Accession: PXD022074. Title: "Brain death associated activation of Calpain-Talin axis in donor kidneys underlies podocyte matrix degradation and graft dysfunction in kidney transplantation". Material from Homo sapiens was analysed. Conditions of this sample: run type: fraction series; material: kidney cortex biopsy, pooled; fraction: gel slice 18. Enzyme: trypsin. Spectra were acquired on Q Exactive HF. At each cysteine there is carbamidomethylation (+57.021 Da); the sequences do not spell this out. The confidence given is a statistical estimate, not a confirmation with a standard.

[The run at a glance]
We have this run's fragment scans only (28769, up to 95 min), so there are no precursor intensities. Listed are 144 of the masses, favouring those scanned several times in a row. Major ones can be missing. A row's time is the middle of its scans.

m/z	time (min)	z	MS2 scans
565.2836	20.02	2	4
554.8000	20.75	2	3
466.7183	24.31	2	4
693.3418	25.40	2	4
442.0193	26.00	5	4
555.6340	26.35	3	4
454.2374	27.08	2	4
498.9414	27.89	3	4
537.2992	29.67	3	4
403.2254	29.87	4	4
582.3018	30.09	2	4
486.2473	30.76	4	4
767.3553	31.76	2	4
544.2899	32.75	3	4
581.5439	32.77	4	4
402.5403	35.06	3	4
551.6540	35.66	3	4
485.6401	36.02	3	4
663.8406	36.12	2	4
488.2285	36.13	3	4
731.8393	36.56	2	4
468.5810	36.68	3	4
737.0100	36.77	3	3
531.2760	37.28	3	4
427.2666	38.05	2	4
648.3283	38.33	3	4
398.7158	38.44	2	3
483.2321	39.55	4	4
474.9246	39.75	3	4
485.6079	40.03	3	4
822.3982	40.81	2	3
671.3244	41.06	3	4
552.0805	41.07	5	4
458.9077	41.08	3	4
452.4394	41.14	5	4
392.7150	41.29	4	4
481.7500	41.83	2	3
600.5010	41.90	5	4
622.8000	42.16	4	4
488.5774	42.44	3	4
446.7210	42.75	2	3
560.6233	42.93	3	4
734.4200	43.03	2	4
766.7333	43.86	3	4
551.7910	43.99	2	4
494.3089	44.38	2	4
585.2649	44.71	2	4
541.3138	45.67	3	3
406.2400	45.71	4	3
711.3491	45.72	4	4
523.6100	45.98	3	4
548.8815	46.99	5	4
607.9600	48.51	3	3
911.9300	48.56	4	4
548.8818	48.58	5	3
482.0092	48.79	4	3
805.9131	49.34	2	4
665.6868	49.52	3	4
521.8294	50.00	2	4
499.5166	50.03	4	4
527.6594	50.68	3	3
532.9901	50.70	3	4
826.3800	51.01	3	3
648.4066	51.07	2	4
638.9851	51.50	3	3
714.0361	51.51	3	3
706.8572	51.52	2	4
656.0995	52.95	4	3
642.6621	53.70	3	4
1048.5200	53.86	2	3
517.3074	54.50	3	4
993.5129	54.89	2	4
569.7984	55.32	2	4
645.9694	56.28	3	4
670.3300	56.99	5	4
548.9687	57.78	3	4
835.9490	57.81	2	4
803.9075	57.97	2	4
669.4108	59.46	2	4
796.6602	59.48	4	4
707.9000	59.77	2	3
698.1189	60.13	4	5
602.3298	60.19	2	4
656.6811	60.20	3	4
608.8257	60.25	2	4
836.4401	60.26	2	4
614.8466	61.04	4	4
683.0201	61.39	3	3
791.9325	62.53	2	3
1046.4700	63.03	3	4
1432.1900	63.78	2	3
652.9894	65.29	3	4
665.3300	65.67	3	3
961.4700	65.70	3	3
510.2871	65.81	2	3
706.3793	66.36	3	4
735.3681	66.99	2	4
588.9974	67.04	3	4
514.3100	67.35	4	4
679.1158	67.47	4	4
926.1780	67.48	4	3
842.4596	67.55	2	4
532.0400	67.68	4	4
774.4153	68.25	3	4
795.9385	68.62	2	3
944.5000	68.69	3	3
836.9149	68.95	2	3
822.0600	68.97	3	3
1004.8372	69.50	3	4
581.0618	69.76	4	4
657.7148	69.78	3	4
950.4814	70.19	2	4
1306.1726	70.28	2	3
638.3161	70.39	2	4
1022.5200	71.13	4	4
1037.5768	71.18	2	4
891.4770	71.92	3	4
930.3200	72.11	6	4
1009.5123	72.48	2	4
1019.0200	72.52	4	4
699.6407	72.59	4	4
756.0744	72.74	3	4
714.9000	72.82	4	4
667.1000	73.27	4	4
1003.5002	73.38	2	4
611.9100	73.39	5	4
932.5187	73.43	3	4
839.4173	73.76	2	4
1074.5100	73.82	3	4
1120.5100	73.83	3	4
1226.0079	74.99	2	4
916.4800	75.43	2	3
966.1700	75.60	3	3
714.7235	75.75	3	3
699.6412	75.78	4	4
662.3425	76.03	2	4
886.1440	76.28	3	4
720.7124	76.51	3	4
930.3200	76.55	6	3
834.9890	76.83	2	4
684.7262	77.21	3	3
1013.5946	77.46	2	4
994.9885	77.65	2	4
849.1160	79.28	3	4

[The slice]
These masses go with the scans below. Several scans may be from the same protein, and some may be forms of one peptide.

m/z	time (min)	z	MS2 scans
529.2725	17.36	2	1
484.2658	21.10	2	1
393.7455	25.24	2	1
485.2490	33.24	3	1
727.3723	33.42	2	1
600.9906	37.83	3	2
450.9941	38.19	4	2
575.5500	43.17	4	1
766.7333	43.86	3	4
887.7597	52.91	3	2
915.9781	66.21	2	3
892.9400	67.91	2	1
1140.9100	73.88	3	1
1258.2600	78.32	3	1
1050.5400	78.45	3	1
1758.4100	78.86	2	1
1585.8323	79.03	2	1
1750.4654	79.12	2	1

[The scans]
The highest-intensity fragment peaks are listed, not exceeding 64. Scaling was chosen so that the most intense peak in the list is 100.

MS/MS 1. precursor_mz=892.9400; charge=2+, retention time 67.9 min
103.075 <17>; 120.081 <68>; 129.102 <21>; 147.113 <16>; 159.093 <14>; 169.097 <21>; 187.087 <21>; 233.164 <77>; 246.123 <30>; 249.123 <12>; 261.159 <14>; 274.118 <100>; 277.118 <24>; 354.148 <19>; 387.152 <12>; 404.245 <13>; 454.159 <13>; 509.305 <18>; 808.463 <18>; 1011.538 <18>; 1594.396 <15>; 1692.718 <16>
Peak labels: no assignments
Leading candidate: unknown

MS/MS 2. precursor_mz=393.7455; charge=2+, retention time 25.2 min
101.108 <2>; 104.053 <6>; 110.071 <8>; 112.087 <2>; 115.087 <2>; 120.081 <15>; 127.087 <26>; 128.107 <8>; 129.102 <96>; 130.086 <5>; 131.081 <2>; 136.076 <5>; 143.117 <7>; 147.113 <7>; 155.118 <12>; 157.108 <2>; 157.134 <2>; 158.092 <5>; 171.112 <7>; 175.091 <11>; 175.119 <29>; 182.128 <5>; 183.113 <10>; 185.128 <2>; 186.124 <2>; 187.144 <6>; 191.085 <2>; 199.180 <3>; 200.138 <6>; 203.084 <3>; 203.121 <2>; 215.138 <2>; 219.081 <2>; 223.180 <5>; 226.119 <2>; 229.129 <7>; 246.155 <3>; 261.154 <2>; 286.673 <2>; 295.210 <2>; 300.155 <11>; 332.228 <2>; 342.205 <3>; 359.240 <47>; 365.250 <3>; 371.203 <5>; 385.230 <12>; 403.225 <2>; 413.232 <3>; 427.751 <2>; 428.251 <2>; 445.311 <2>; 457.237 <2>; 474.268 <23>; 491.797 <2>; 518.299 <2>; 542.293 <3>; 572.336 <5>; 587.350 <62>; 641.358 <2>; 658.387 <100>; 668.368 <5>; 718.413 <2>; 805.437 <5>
Peak labels: y1 +R (175.12); y2 +A (246.16); y3 +L (359.24); y4 +D (474.27); y5 +L (587.35); y6 +A (658.39); b2 +KA (200.14); b4 +LD (428.25); y1-H2O (157.11); y1-NH3 (158.09); y2-NH3 (229.13); y4-NH3 (457.24); y6-NH3 (641.36); b2-H2O (182.13); b2-NH3 (183.11); b3-H2O (295.21); a1 (101.11); parent-NH3²⁺ (385.23); int AL-CO (157.13); int AL (185.13); int ALD (300.16); Imm-R-NH3 (112.09)
Leading candidate: KALDLAR [firm]
Source protein: Methylglutaconyl-CoA hydratase, mitochondrial (AUH, Q13825) (or a close relative)
Likely interfering peptide: AMVASGSELGKK (3+), giving y1 (147.11); b2 (203.08); y3 (332.23); y4 (445.31); y7 (718.41); y8 (805.44)

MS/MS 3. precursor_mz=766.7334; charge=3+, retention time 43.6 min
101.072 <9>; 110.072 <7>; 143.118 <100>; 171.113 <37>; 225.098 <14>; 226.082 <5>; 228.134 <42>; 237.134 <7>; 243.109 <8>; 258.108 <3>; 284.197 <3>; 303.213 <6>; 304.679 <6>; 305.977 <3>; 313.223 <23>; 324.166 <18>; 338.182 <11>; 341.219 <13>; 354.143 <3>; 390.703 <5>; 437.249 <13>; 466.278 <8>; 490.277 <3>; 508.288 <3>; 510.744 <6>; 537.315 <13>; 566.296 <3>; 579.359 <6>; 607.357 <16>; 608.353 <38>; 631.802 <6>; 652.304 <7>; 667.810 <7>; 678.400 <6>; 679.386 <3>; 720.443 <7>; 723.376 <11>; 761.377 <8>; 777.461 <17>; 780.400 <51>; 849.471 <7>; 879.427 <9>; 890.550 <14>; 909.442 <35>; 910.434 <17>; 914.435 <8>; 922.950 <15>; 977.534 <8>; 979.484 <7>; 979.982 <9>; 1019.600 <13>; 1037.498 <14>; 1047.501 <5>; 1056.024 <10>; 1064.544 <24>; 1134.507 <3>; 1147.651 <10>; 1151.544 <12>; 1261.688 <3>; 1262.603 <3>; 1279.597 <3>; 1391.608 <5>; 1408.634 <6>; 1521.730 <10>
Peak labels: y2 +RK (303.21); y3 +Y (466.28); y4 +A (537.32); y5 +A (608.35); y5²⁺ (304.68); y6 +D (723.38); y7 +G (780.40); y7²⁺ (390.70); y8 +E (909.44); y9 +Q (1037.50); y10 +N (1151.54); y11 +Q (1279.60); y12 +E (1408.63); y13 +L (1521.73); y13²⁺ (761.38); y15²⁺ +HV (879.43); y16²⁺ +S (922.95); y17²⁺ +I (979.48); y19²⁺ +GL (1064.54); b2 +AV (171.11); b3 +G (228.13); b4 +L (341.22); b7 +ISH (678.40); b8 +V (777.46); b9 +L (890.55); b10 +E (1019.60); b11 +Q (1147.65); b12 +N (1261.69); y9-NH3²⁺ (510.74); y10-NH3 (1134.51); y12-NH3 (1391.61); y16-NH3²⁺ (914.44); y19-NH3²⁺ (1056.02); a2 (143.12); a4 (313.22); int SH (225.10); int HV (237.13); int QN (243.11); int EQ (258.11); int GLI (284.20); int SHV (324.17); int ISH (338.18); int ISHV (437.25); Imm-Q (101.07); Imm-H (110.07); y17²⁺+i (979.98)
Leading candidate: AVGLISHVLEQNQEGDAAYRK [firm]
Source protein: Methylglutaconyl-CoA hydratase, mitochondrial (AUH, Q13825)

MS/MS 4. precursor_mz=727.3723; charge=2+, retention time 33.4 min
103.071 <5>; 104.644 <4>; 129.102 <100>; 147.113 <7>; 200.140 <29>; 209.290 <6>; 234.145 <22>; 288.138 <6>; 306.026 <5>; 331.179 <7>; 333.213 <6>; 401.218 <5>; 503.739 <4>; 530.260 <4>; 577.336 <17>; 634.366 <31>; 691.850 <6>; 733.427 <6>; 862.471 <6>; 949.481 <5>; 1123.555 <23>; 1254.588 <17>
Peak labels: y1 +K (147.11); y2 +S (234.15); y3 +V (333.21); y5 +PF (577.34); y6 +G (634.37); y7 +V (733.43); y8 +E (862.47); y9 +S (949.48); y11 +SS (1123.56); y12 +M (1254.59); y13²⁺ +K (691.85); b2 +AK (200.14); b3 +M (331.18); y1-H2O (129.10); int VGPF (401.22)
Leading candidate: AKMSSSEVGPFVSK [firm]
Source protein: Methylglutaconyl-CoA hydratase, mitochondrial (AUH, Q13825)

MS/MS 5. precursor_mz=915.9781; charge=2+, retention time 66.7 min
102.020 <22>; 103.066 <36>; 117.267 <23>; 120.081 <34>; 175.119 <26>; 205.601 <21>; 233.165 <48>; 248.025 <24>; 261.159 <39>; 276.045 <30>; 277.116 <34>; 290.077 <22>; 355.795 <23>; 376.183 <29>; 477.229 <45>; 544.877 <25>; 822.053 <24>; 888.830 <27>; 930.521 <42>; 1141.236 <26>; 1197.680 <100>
Peak labels: no assignments
Leading candidate: none found

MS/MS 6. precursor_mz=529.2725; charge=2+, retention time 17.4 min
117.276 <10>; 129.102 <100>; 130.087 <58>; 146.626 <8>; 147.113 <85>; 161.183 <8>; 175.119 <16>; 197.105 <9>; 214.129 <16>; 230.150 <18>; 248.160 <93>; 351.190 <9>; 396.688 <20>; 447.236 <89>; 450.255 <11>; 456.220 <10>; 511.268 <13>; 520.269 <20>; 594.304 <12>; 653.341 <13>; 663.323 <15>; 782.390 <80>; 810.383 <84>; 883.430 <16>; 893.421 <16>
Peak labels: y1 +K (147.11); y2 +T (248.16); b2 +GR (214.13); b3 +H (351.19); b4 +V (450.26); b6 +GS (594.30); b8 +SE (810.38); b9²⁺ +T (456.22); y1-H2O (129.10); y1-NH3 (130.09); y2-H2O (230.15); b2-NH3 (197.11); b7-H2O (663.32); b8-H2O²⁺ (396.69); b9-H2O (893.42); a8 (782.39); parent-H2O²⁺ (520.27)
Leading candidate: GRHVGSSETK [firm]
Source protein: Pyrroline-5-carboxylate reductase 3 (PYCR3, Q53H96)

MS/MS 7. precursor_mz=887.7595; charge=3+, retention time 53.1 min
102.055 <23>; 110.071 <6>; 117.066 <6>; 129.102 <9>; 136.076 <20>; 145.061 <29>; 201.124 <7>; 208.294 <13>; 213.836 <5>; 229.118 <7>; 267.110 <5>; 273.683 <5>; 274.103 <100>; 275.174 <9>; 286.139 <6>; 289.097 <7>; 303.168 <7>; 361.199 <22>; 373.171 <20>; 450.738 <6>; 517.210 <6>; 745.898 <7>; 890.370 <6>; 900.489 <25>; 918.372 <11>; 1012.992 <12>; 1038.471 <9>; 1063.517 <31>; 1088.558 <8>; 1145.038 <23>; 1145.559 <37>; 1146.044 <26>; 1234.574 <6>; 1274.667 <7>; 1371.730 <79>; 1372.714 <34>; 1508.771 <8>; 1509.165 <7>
Peak labels: y2 +WR (361.20); y7 (900.49); y9 +TS (1088.56); y11 +SV (1274.67); y12 +P (1371.73); y13 +H (1508.77); y17²⁺ (1012.99); y18²⁺ +T (1063.52); y19²⁺ +Y (1145.04); b2 +SG (145.06); b3 +E (274.10); b4 +V (373.17); y13-H2O²⁺ (745.90); a2 (117.07); int VT (201.12); int EV (229.12); int EH (267.11); int GEV (286.14); int CQ (289.10); Imm-E (102.06); Imm-H (110.07); Imm-Y (136.08)
Leading candidate: SGEVYTCQVEHPSVTSPLTVEWR [firm]
Source protein: HLA class II histocompatibility antigen, DRB1 beta chain (HLA-DRB1, P01911) (or a close relative)

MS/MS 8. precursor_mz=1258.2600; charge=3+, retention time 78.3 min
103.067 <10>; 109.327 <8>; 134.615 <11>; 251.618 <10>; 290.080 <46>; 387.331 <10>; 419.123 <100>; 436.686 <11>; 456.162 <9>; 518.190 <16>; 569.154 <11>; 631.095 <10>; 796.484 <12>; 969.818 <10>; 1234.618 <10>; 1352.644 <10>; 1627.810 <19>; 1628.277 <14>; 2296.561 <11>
Peak labels: y13 (1352.64); b2 +CE (290.08); b3 +E (419.12); b4 +V (518.19)
Leading candidate: CEEVPEAYVDIHTGLSGSGVAFVCAFSEALAEGAVK via the M+3 peak [tentative]
Source protein: Pyrroline-5-carboxylate reductase 3 (PYCR3, Q53H96), if the peptide is right

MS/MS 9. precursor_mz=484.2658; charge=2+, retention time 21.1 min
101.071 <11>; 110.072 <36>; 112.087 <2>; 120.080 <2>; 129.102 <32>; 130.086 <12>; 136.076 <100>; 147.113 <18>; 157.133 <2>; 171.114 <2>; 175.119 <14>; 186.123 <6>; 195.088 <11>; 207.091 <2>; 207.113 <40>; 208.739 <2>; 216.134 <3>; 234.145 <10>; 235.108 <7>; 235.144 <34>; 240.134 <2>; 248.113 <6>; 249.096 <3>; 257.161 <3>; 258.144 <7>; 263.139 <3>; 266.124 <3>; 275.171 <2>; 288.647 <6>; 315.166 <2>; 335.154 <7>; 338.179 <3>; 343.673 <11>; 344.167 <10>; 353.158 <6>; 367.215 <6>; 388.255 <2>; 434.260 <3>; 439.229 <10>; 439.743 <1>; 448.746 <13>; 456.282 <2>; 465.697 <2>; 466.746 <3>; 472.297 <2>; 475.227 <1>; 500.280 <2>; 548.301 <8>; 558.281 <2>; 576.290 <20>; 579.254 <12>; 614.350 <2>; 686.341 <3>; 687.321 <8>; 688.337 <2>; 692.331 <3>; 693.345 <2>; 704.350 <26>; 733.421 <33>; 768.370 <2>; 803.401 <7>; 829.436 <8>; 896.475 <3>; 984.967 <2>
Peak labels: y1 +K (147.11); y2 +S (234.15); y4 +SL (434.26); y5 +N (548.30); y7 +GK (733.42); y7²⁺ (367.22); y8 +Y (896.48); y8²⁺ (448.75); b2 +AY (235.11); y1-H2O (129.10); y1-NH3 (130.09); y2-H2O (216.13); y8-H2O²⁺ (439.74); b8-H2O (803.40); a2 (207.11); int GK (186.12); int NSL (315.17); Imm-Y (136.08)
Leading candidate: AYGKNSLSK [firm]
Source protein: Methylglutaconyl-CoA hydratase, mitochondrial (AUH, Q13825)

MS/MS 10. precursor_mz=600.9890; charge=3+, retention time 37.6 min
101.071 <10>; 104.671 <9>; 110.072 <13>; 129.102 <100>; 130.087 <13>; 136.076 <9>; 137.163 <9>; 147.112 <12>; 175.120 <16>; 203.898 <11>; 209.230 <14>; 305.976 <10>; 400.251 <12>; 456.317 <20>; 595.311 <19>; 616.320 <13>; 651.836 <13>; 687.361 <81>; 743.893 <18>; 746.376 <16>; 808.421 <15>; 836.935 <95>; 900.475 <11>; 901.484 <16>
Peak labels: y1 +R (175.12); y10²⁺ (616.32); y11²⁺ +A (651.84); y12²⁺ +A (687.36); y13²⁺ +I (743.89); y14²⁺ +E (808.42); y15²⁺ +G (836.94); parent-NH3³⁺ (595.31); Imm-H (110.07); Imm-Y (136.08)
Leading candidate: KGEIAASIATHMRPYR [good]
Source protein: Protein SCO1 homolog, mitochondrial (SCO1, O75880)

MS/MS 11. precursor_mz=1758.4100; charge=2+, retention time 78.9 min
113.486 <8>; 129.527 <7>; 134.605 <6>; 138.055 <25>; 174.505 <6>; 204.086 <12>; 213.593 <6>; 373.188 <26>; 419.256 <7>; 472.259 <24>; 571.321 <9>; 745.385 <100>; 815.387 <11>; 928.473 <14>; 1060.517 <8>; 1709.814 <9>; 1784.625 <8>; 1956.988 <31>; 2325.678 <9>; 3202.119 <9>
Peak labels: y6 (745.39); y9 +SID (1060.52); y17 (1956.99); b3 +MIQ (373.19); b4 +V (472.26); b5 +V (571.32); b7 +DE (815.39); b8 +I (928.47)
Leading candidate: MIQVVDEIDSITTLPDLTPLFISIDPERDTK via the M+1 peak [tentative]
Source protein: Protein SCO1 homolog, mitochondrial (SCO1, O75880), if the peptide is right

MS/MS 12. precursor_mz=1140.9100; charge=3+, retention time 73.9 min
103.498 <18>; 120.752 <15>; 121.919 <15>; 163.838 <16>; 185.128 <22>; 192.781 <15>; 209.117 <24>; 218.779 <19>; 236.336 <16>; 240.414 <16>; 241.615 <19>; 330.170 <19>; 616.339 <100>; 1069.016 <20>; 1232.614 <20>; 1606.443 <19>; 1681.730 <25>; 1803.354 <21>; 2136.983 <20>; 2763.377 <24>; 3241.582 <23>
Peak labels: y5 (616.34); y19²⁺ (1069.02); y22²⁺ +DLV (1232.61); b2 +LA (185.13)
Leading candidate: LAINQGMEVDLVTGLAIEEACYAQTIPTKDR via the M+1 peak [tentative]; or LAIN(deam)QGMEVDLVTGLAIEEACYAQTIPTKDR [speculative]
The 1 Da shift has two readings: isotope or deamidation.
Source protein: Methylglutaconyl-CoA hydratase, mitochondrial (AUH, Q13825), if the peptide is right

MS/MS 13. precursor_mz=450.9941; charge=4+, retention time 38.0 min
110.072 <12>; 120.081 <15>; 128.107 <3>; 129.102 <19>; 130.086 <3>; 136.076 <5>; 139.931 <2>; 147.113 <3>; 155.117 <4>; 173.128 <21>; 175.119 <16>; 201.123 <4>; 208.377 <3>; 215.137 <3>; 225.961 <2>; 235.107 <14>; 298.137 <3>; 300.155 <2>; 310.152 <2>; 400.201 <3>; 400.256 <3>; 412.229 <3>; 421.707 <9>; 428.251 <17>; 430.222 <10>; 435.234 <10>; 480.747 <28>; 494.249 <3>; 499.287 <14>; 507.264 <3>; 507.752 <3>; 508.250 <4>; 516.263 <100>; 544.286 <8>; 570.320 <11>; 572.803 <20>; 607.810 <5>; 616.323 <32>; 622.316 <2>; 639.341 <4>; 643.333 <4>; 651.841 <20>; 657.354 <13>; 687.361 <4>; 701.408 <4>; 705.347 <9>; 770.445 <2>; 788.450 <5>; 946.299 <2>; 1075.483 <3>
The same neutral mass as scan 10, in a different charge state and at about the same time. Shared peaks include scan 10's y1, y10²⁺, y11²⁺ and y12²⁺.
Peak labels: y1 +R (175.12); y3 +PY (435.23); y6²⁺ +HMR (430.22); y7²⁺ +T (480.75); y8²⁺ +A (516.26); y9²⁺ +I (572.80); y10²⁺ +S (616.32); y11²⁺ +A (651.84); y12²⁺ +A (687.36); b4 (428.25); b5 +A (499.29); b6 +A (570.32); b7 +S (657.35); b8 +I (770.45); y5-NH3 (705.35); y6-NH3²⁺ (421.71); y8-H2O²⁺ (507.26); y8-NH3²⁺ (507.75); y10-NH3²⁺ (607.81); y11-NH3²⁺ (643.33); b3-NH3 (298.14); b7-H2O (639.34); a4 (400.26); int SI-CO (173.13); int SI (201.12); int GEI (300.16); int ATH (310.15); Imm-H (110.07); Imm-Y (136.08); y8-NH3²⁺+i (508.25)
Leading candidate: KGEIAASIATHMRPYR [firm]
Source protein: Protein SCO1 homolog, mitochondrial (SCO1, O75880)

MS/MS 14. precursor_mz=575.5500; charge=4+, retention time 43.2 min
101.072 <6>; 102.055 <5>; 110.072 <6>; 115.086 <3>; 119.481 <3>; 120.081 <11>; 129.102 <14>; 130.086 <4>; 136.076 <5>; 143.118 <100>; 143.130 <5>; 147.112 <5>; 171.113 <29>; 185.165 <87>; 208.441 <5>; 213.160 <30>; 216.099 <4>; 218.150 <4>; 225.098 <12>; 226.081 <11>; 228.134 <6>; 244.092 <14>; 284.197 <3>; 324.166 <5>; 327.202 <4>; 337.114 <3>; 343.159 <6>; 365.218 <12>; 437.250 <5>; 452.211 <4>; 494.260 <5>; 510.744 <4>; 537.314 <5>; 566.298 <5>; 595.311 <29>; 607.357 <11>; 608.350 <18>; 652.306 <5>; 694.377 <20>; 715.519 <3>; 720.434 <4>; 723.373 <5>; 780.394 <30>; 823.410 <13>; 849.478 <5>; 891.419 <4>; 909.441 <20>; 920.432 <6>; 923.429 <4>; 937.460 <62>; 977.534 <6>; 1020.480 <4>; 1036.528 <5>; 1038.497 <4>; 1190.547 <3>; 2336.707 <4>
Peak labels: y1 +K (147.11); y4 +AYR (537.31); y5 +A (608.35); y6 +D (723.37); y7 +G (780.39); y8 +E (909.44); y16²⁺ (923.43); y18²⁺ +LI (1036.53); b2 +AV (171.11); b3 +G (228.13); y1-H2O (129.10); y1-NH3 (130.09); y8-H2O (891.42); y9-NH3 (1020.48); y9-NH3²⁺ (510.74); a2 (143.12); int GDA (244.09); int GLI (284.20); int SHV (324.17); int ISHV (437.25); Imm-Q (101.07); Imm-E (102.06); Imm-H (110.07); Imm-Y (136.08)
Leading candidate: AVGLISHVLEQN(deam)QEGDAAYRK [speculative]; or AVGLISHVLEQNQ(deam)EGDAAYRK [speculative]; or AVGLISHVLEQNQEGDAAYRK via the M+1 peak [speculative]; or AVGLISHVLEQ(deam)NQEGDAAYRK [speculative]
Source protein: Methylglutaconyl-CoA hydratase, mitochondrial (AUH, Q13825)

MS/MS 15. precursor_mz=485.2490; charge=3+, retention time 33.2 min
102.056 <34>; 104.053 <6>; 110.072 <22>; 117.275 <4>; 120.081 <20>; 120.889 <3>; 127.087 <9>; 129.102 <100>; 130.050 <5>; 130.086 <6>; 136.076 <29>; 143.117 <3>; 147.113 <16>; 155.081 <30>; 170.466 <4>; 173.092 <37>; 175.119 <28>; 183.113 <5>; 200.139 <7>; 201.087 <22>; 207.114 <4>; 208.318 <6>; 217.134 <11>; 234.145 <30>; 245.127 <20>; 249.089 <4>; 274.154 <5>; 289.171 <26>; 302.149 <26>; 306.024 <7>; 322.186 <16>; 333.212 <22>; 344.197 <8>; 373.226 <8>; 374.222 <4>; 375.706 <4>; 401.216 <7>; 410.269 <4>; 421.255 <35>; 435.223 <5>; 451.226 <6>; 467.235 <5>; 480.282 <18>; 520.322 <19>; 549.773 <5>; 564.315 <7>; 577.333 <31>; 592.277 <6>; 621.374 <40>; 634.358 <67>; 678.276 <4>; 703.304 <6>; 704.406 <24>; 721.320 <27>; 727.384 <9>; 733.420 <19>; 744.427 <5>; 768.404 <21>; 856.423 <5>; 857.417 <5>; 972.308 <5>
The same neutral mass as scan 4, at another charge and at about the same time. Shared peaks include that scan's b2, y1, y2, y3, y5, y6 and y7.
Peak labels: y1 +K (147.11); y2 +S (234.15); y3 +V (333.21); y4 +F (480.28); y5 +P (577.33); y5²⁺ (289.17); y6 +G (634.36); y7 +V (733.42); b2 +AK (200.14); b6 (592.28); b7 +E (721.32); y1-H2O (129.10); y1-NH3 (130.09); b2-NH3 (183.11); b7-H2O (703.30); int GPF (302.15); int PFV (344.20); int VGPF (401.22); Imm-E (102.06); Imm-M (104.05); Imm-F (120.08)
Leading candidate: AKMSSSEVGPFVSK [firm]
Source protein: Methylglutaconyl-CoA hydratase, mitochondrial (AUH, Q13825)

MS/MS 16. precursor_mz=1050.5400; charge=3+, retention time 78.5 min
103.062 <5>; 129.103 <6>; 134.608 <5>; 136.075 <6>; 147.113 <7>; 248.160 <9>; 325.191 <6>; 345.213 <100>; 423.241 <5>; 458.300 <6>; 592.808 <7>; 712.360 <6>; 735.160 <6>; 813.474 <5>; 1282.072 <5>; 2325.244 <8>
Peak labels: y1 +K (147.11); y2 +T (248.16); y3 +P (345.21); y4 +I (458.30); y1-H2O (129.10); Imm-Y (136.08)
Leading candidate: LAINQGMEVDLVTGLAIEEACYAQTIPTK via the M+1 peak [tentative]
Source protein: Methylglutaconyl-CoA hydratase, mitochondrial (AUH, Q13825), if the peptide is right

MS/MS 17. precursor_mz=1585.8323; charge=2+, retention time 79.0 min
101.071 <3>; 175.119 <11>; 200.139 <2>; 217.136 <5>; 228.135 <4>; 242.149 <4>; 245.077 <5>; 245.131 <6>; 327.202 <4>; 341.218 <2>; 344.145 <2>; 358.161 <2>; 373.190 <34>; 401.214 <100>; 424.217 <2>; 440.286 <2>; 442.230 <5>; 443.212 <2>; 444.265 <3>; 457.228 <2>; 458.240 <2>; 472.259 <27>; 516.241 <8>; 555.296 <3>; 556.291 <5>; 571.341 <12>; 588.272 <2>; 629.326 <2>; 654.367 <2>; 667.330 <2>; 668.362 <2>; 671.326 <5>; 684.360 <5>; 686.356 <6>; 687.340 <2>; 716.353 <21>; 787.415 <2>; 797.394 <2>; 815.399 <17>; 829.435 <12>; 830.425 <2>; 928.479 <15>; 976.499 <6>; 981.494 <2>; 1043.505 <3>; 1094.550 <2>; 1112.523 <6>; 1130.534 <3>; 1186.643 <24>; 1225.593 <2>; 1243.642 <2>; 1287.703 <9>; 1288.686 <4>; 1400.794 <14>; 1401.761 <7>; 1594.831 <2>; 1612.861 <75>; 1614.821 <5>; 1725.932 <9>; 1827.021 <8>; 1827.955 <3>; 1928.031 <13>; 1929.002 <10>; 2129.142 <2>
Peak labels: y1 +R (175.12); y3 +PE (401.21); y4 +D (516.24); y5 +I (629.33); y6 +S (716.35); y7 +I (829.44); y8 +F (976.50); y10 +PL (1186.64); y11 +T (1287.70); y12 +L (1400.79); y14 +PD (1612.86); y15 +L (1725.93); y16 +T (1827.02); y17 +T (1928.03); b2 +MI (245.13); b3 +Q (373.19); b4 +V (472.26); b6 +VD (686.36); b7 +E (815.40); b8 +I (928.48); b9 +D (1043.51); b10 +S (1130.53); b11 +I (1243.64); y14-H2O (1594.83); b7-H2O (797.39); b10-H2O (1112.52); b11-H2O (1225.59); a2 (217.14); a4 (444.27); int QV-CO (200.14); int QV (228.14); int IQ (242.15); int DE (245.08); int QVV (327.20); int IQV (341.22); int VDE (344.15); int DEI (358.16); int IQVV (440.29); int QVVD (442.23); int VVDE (443.21); int VDEI (457.23); Imm-Q (101.07)
Leading candidate: MIQVVDEIDSITTLPDLTPLFISIDPER [firm]
Source protein: Protein SCO1 homolog, mitochondrial (SCO1, O75880)

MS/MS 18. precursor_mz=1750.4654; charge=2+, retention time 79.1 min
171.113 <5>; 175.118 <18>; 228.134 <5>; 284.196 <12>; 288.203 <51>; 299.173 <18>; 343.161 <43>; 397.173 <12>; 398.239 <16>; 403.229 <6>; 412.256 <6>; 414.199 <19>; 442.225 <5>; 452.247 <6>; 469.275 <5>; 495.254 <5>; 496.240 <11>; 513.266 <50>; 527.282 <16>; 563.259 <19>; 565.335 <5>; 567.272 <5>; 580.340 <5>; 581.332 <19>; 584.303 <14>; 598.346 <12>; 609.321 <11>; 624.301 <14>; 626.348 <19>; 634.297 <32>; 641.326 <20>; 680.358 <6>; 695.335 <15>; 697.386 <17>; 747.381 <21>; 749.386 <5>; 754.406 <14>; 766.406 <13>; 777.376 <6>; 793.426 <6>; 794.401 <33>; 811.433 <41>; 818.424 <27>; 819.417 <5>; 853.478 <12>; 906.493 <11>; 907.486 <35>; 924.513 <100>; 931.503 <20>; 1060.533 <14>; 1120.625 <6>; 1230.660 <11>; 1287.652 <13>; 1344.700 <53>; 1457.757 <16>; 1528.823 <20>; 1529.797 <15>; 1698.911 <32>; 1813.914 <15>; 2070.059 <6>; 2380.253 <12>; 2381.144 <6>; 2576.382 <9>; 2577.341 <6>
Peak labels: y1 +R (175.12); y2 +I (288.20); y3 +D (403.23); y4 +C (563.26); y5 +A (634.30); y6 +L (747.38); y7 +A (818.42); y8 +L (931.50); y9 +E (1060.53); y11 +GL (1230.66); y12 +G (1287.65); y13 +G (1344.70); y14 +L (1457.76); y15 +A (1528.82); y17 +GL (1698.91); y18 +D (1813.91); y18²⁺ (907.49); y24 (2380.25); y26 +PV (2576.38); b2 +AV (171.11); b3 +I (284.20); b4 +N (398.24); b5 +D (513.27); b6 +I (626.35); b7 +A (697.39); b8 +N (811.43); b9 +L (924.51); b11 +PV (1120.63); b5-H2O (495.25); b5-NH3 (496.24); b6-NH3 (609.32); b7-NH3 (680.36); b8-H2O (793.43); b8-NH3 (794.40); b9-H2O (906.49); int IN (228.13); int IAN (299.17); int IND (343.16); int IANL (412.26); int NDIA (414.20); int VIND (442.23)
Leading candidate: AVINDIANLPVPTIAAIDGLALGGGLELALACDIR [firm]
Source protein: Methylglutaconyl-CoA hydratase, mitochondrial (AUH, Q13825)

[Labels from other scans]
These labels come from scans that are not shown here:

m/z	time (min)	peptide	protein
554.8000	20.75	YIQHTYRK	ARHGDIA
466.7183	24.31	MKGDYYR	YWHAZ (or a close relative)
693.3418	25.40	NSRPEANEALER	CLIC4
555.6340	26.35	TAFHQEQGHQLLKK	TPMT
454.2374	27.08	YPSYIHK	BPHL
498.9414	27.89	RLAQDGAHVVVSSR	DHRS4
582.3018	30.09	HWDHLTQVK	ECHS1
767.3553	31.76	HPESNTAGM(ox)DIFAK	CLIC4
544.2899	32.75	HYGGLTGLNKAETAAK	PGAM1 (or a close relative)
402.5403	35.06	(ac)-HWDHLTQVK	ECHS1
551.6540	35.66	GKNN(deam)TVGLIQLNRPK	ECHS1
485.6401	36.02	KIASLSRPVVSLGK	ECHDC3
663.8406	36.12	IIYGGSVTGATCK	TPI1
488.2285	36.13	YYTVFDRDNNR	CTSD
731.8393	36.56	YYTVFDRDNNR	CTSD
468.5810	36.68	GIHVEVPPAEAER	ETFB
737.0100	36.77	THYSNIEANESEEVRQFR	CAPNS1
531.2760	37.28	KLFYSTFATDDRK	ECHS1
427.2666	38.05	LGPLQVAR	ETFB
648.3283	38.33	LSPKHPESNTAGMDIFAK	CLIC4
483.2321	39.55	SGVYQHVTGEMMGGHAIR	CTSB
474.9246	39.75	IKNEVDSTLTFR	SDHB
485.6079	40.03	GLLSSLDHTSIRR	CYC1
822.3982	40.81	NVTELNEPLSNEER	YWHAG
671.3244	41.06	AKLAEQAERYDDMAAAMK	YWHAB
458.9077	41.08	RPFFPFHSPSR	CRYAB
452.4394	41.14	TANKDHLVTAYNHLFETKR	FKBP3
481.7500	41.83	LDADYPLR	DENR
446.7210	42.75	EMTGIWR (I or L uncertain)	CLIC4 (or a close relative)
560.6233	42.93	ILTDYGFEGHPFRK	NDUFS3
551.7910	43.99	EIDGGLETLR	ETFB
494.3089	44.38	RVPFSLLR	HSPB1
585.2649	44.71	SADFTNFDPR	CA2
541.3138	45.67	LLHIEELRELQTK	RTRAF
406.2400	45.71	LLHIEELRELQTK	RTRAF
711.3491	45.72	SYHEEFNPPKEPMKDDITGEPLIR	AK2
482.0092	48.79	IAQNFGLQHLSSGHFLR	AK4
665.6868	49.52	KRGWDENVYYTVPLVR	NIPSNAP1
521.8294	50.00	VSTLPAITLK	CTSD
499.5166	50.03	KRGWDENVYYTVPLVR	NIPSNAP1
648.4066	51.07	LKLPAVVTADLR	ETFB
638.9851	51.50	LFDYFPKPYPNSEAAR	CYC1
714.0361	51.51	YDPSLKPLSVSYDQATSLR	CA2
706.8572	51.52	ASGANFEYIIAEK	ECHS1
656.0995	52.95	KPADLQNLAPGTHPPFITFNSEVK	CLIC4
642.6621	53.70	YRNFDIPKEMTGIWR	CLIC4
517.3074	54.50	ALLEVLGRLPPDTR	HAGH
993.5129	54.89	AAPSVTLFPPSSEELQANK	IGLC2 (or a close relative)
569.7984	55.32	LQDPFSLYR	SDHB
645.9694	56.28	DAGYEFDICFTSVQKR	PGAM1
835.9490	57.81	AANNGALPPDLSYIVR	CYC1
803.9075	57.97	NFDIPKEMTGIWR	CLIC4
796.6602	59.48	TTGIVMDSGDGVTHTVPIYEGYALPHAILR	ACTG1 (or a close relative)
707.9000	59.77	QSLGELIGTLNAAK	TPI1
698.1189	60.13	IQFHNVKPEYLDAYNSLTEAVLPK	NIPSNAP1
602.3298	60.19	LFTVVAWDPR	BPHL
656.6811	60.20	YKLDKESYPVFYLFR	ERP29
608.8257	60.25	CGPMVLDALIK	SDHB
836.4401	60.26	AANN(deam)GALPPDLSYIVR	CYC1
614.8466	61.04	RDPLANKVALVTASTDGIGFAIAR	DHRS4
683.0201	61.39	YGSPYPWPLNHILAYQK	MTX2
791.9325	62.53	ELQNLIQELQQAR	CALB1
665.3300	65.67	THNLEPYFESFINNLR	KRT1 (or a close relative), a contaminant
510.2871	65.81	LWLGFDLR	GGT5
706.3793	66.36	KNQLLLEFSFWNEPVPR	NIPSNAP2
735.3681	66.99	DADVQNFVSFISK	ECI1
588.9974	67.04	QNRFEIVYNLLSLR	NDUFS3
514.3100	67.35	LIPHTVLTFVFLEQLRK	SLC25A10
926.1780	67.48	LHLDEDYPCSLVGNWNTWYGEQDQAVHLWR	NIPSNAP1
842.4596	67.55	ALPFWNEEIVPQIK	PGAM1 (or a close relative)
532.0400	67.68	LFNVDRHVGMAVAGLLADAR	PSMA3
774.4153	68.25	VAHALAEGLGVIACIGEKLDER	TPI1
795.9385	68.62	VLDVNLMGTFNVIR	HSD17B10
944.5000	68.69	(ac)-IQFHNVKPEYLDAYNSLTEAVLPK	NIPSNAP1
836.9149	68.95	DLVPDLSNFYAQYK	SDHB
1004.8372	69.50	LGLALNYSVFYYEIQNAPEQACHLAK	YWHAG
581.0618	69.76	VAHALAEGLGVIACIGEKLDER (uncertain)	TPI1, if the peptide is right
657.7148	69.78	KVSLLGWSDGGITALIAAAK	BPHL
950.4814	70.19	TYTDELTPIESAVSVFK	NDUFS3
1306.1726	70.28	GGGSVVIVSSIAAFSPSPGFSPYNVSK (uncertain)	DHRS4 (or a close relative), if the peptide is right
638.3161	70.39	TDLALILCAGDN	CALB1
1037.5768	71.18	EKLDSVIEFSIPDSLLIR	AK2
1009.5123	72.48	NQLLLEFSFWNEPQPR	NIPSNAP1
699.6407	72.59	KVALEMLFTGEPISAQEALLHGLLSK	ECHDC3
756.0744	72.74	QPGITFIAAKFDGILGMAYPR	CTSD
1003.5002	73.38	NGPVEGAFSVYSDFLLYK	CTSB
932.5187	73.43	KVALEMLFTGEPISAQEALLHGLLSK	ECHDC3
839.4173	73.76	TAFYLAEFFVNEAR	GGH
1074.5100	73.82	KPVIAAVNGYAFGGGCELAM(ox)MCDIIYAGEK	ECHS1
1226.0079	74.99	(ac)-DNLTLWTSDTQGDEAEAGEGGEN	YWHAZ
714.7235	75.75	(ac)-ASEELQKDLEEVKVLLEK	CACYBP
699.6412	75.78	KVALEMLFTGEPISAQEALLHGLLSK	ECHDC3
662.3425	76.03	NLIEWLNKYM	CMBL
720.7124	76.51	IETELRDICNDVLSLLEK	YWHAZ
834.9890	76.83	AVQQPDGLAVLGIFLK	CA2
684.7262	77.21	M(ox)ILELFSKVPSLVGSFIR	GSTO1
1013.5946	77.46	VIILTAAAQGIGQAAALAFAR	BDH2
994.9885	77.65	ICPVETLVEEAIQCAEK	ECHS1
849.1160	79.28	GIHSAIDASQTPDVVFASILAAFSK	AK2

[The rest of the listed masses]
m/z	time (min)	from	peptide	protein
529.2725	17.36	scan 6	GRHVGSSETK	PYCR3
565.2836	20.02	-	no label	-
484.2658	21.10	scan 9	AYGKNSLSK	AUH
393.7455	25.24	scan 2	KALDLAR	AUH (or a close relative)
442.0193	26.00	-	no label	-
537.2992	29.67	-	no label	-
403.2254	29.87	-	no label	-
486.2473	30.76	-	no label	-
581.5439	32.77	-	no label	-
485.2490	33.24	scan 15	AKMSSSEVGPFVSK	AUH
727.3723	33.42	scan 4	AKMSSSEVGPFVSK	AUH
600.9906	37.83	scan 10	KGEIAASIATHMRPYR	SCO1
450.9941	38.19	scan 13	KGEIAASIATHMRPYR	SCO1
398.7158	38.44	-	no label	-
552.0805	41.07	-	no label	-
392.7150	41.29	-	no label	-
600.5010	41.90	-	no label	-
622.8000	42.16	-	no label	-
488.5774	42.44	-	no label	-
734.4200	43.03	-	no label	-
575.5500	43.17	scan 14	AVGLISHVLEQN(deam)QEGDAAYRK (modification uncertain)	AUH
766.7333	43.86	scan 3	AVGLISHVLEQNQEGDAAYRK	AUH
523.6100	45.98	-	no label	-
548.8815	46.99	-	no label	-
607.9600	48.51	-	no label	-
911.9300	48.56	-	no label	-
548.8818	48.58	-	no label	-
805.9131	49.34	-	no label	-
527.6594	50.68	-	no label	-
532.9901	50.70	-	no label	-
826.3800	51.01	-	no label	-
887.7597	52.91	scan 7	SGEVYTCQVEHPSVTSPLTVEWR	HLA-DRB1 (or a close relative)
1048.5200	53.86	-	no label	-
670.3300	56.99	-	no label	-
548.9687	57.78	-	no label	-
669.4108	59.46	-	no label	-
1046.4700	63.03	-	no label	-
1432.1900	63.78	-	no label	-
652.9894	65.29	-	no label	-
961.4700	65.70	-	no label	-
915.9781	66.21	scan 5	no label	-
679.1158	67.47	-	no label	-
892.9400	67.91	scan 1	no label	-
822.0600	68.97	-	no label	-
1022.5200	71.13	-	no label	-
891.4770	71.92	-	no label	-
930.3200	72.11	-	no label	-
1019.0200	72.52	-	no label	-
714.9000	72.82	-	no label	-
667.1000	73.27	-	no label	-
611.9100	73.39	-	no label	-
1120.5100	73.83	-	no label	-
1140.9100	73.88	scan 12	LAINQGMEVDLVTGLAIEEACYAQTIPTKDR via the M+1 peak (only a guess)	AUH, if the peptide is right
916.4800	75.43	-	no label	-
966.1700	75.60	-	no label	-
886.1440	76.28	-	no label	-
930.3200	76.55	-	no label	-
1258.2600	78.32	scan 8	CEEVPEAYVDIHTGLSGSGVAFVCAFSEALAEGAVK via the M+3 peak (uncertain)	PYCR3, if the peptide is right
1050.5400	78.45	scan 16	LAINQGMEVDLVTGLAIEEACYAQTIPTK via the M+1 peak (uncertain)	AUH, if the peptide is right
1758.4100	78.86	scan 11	MIQVVDEIDSITTLPDLTPLFISIDPERDTK via the M+1 peak (uncertain)	SCO1, if the peptide is right
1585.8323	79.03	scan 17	MIQVVDEIDSITTLPDLTPLFISIDPER	SCO1
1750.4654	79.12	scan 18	AVINDIANLPVPTIAAIDGLALGGGLELALACDIR	AUH

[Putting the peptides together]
- Scans 2, 3, 4, 9, 14, 15 and 18: 5 peptides of Methylglutaconyl-CoA hydratase, mitochondrial (AUH, Q13825). These scans cover residues 97-105, 147-160, 163-197 and 250-276 of its 339 residues. 1 of the peptides could also come from a close relative. Scans 12 and 16 may belong here too.
- Scans 10, 13 and 17: 2 peptides of Protein SCO1 homolog, mitochondrial (SCO1, O75880). These scans cover residues 180-207 and 283-298 of its 301 residues. Scan 11 may belong here too.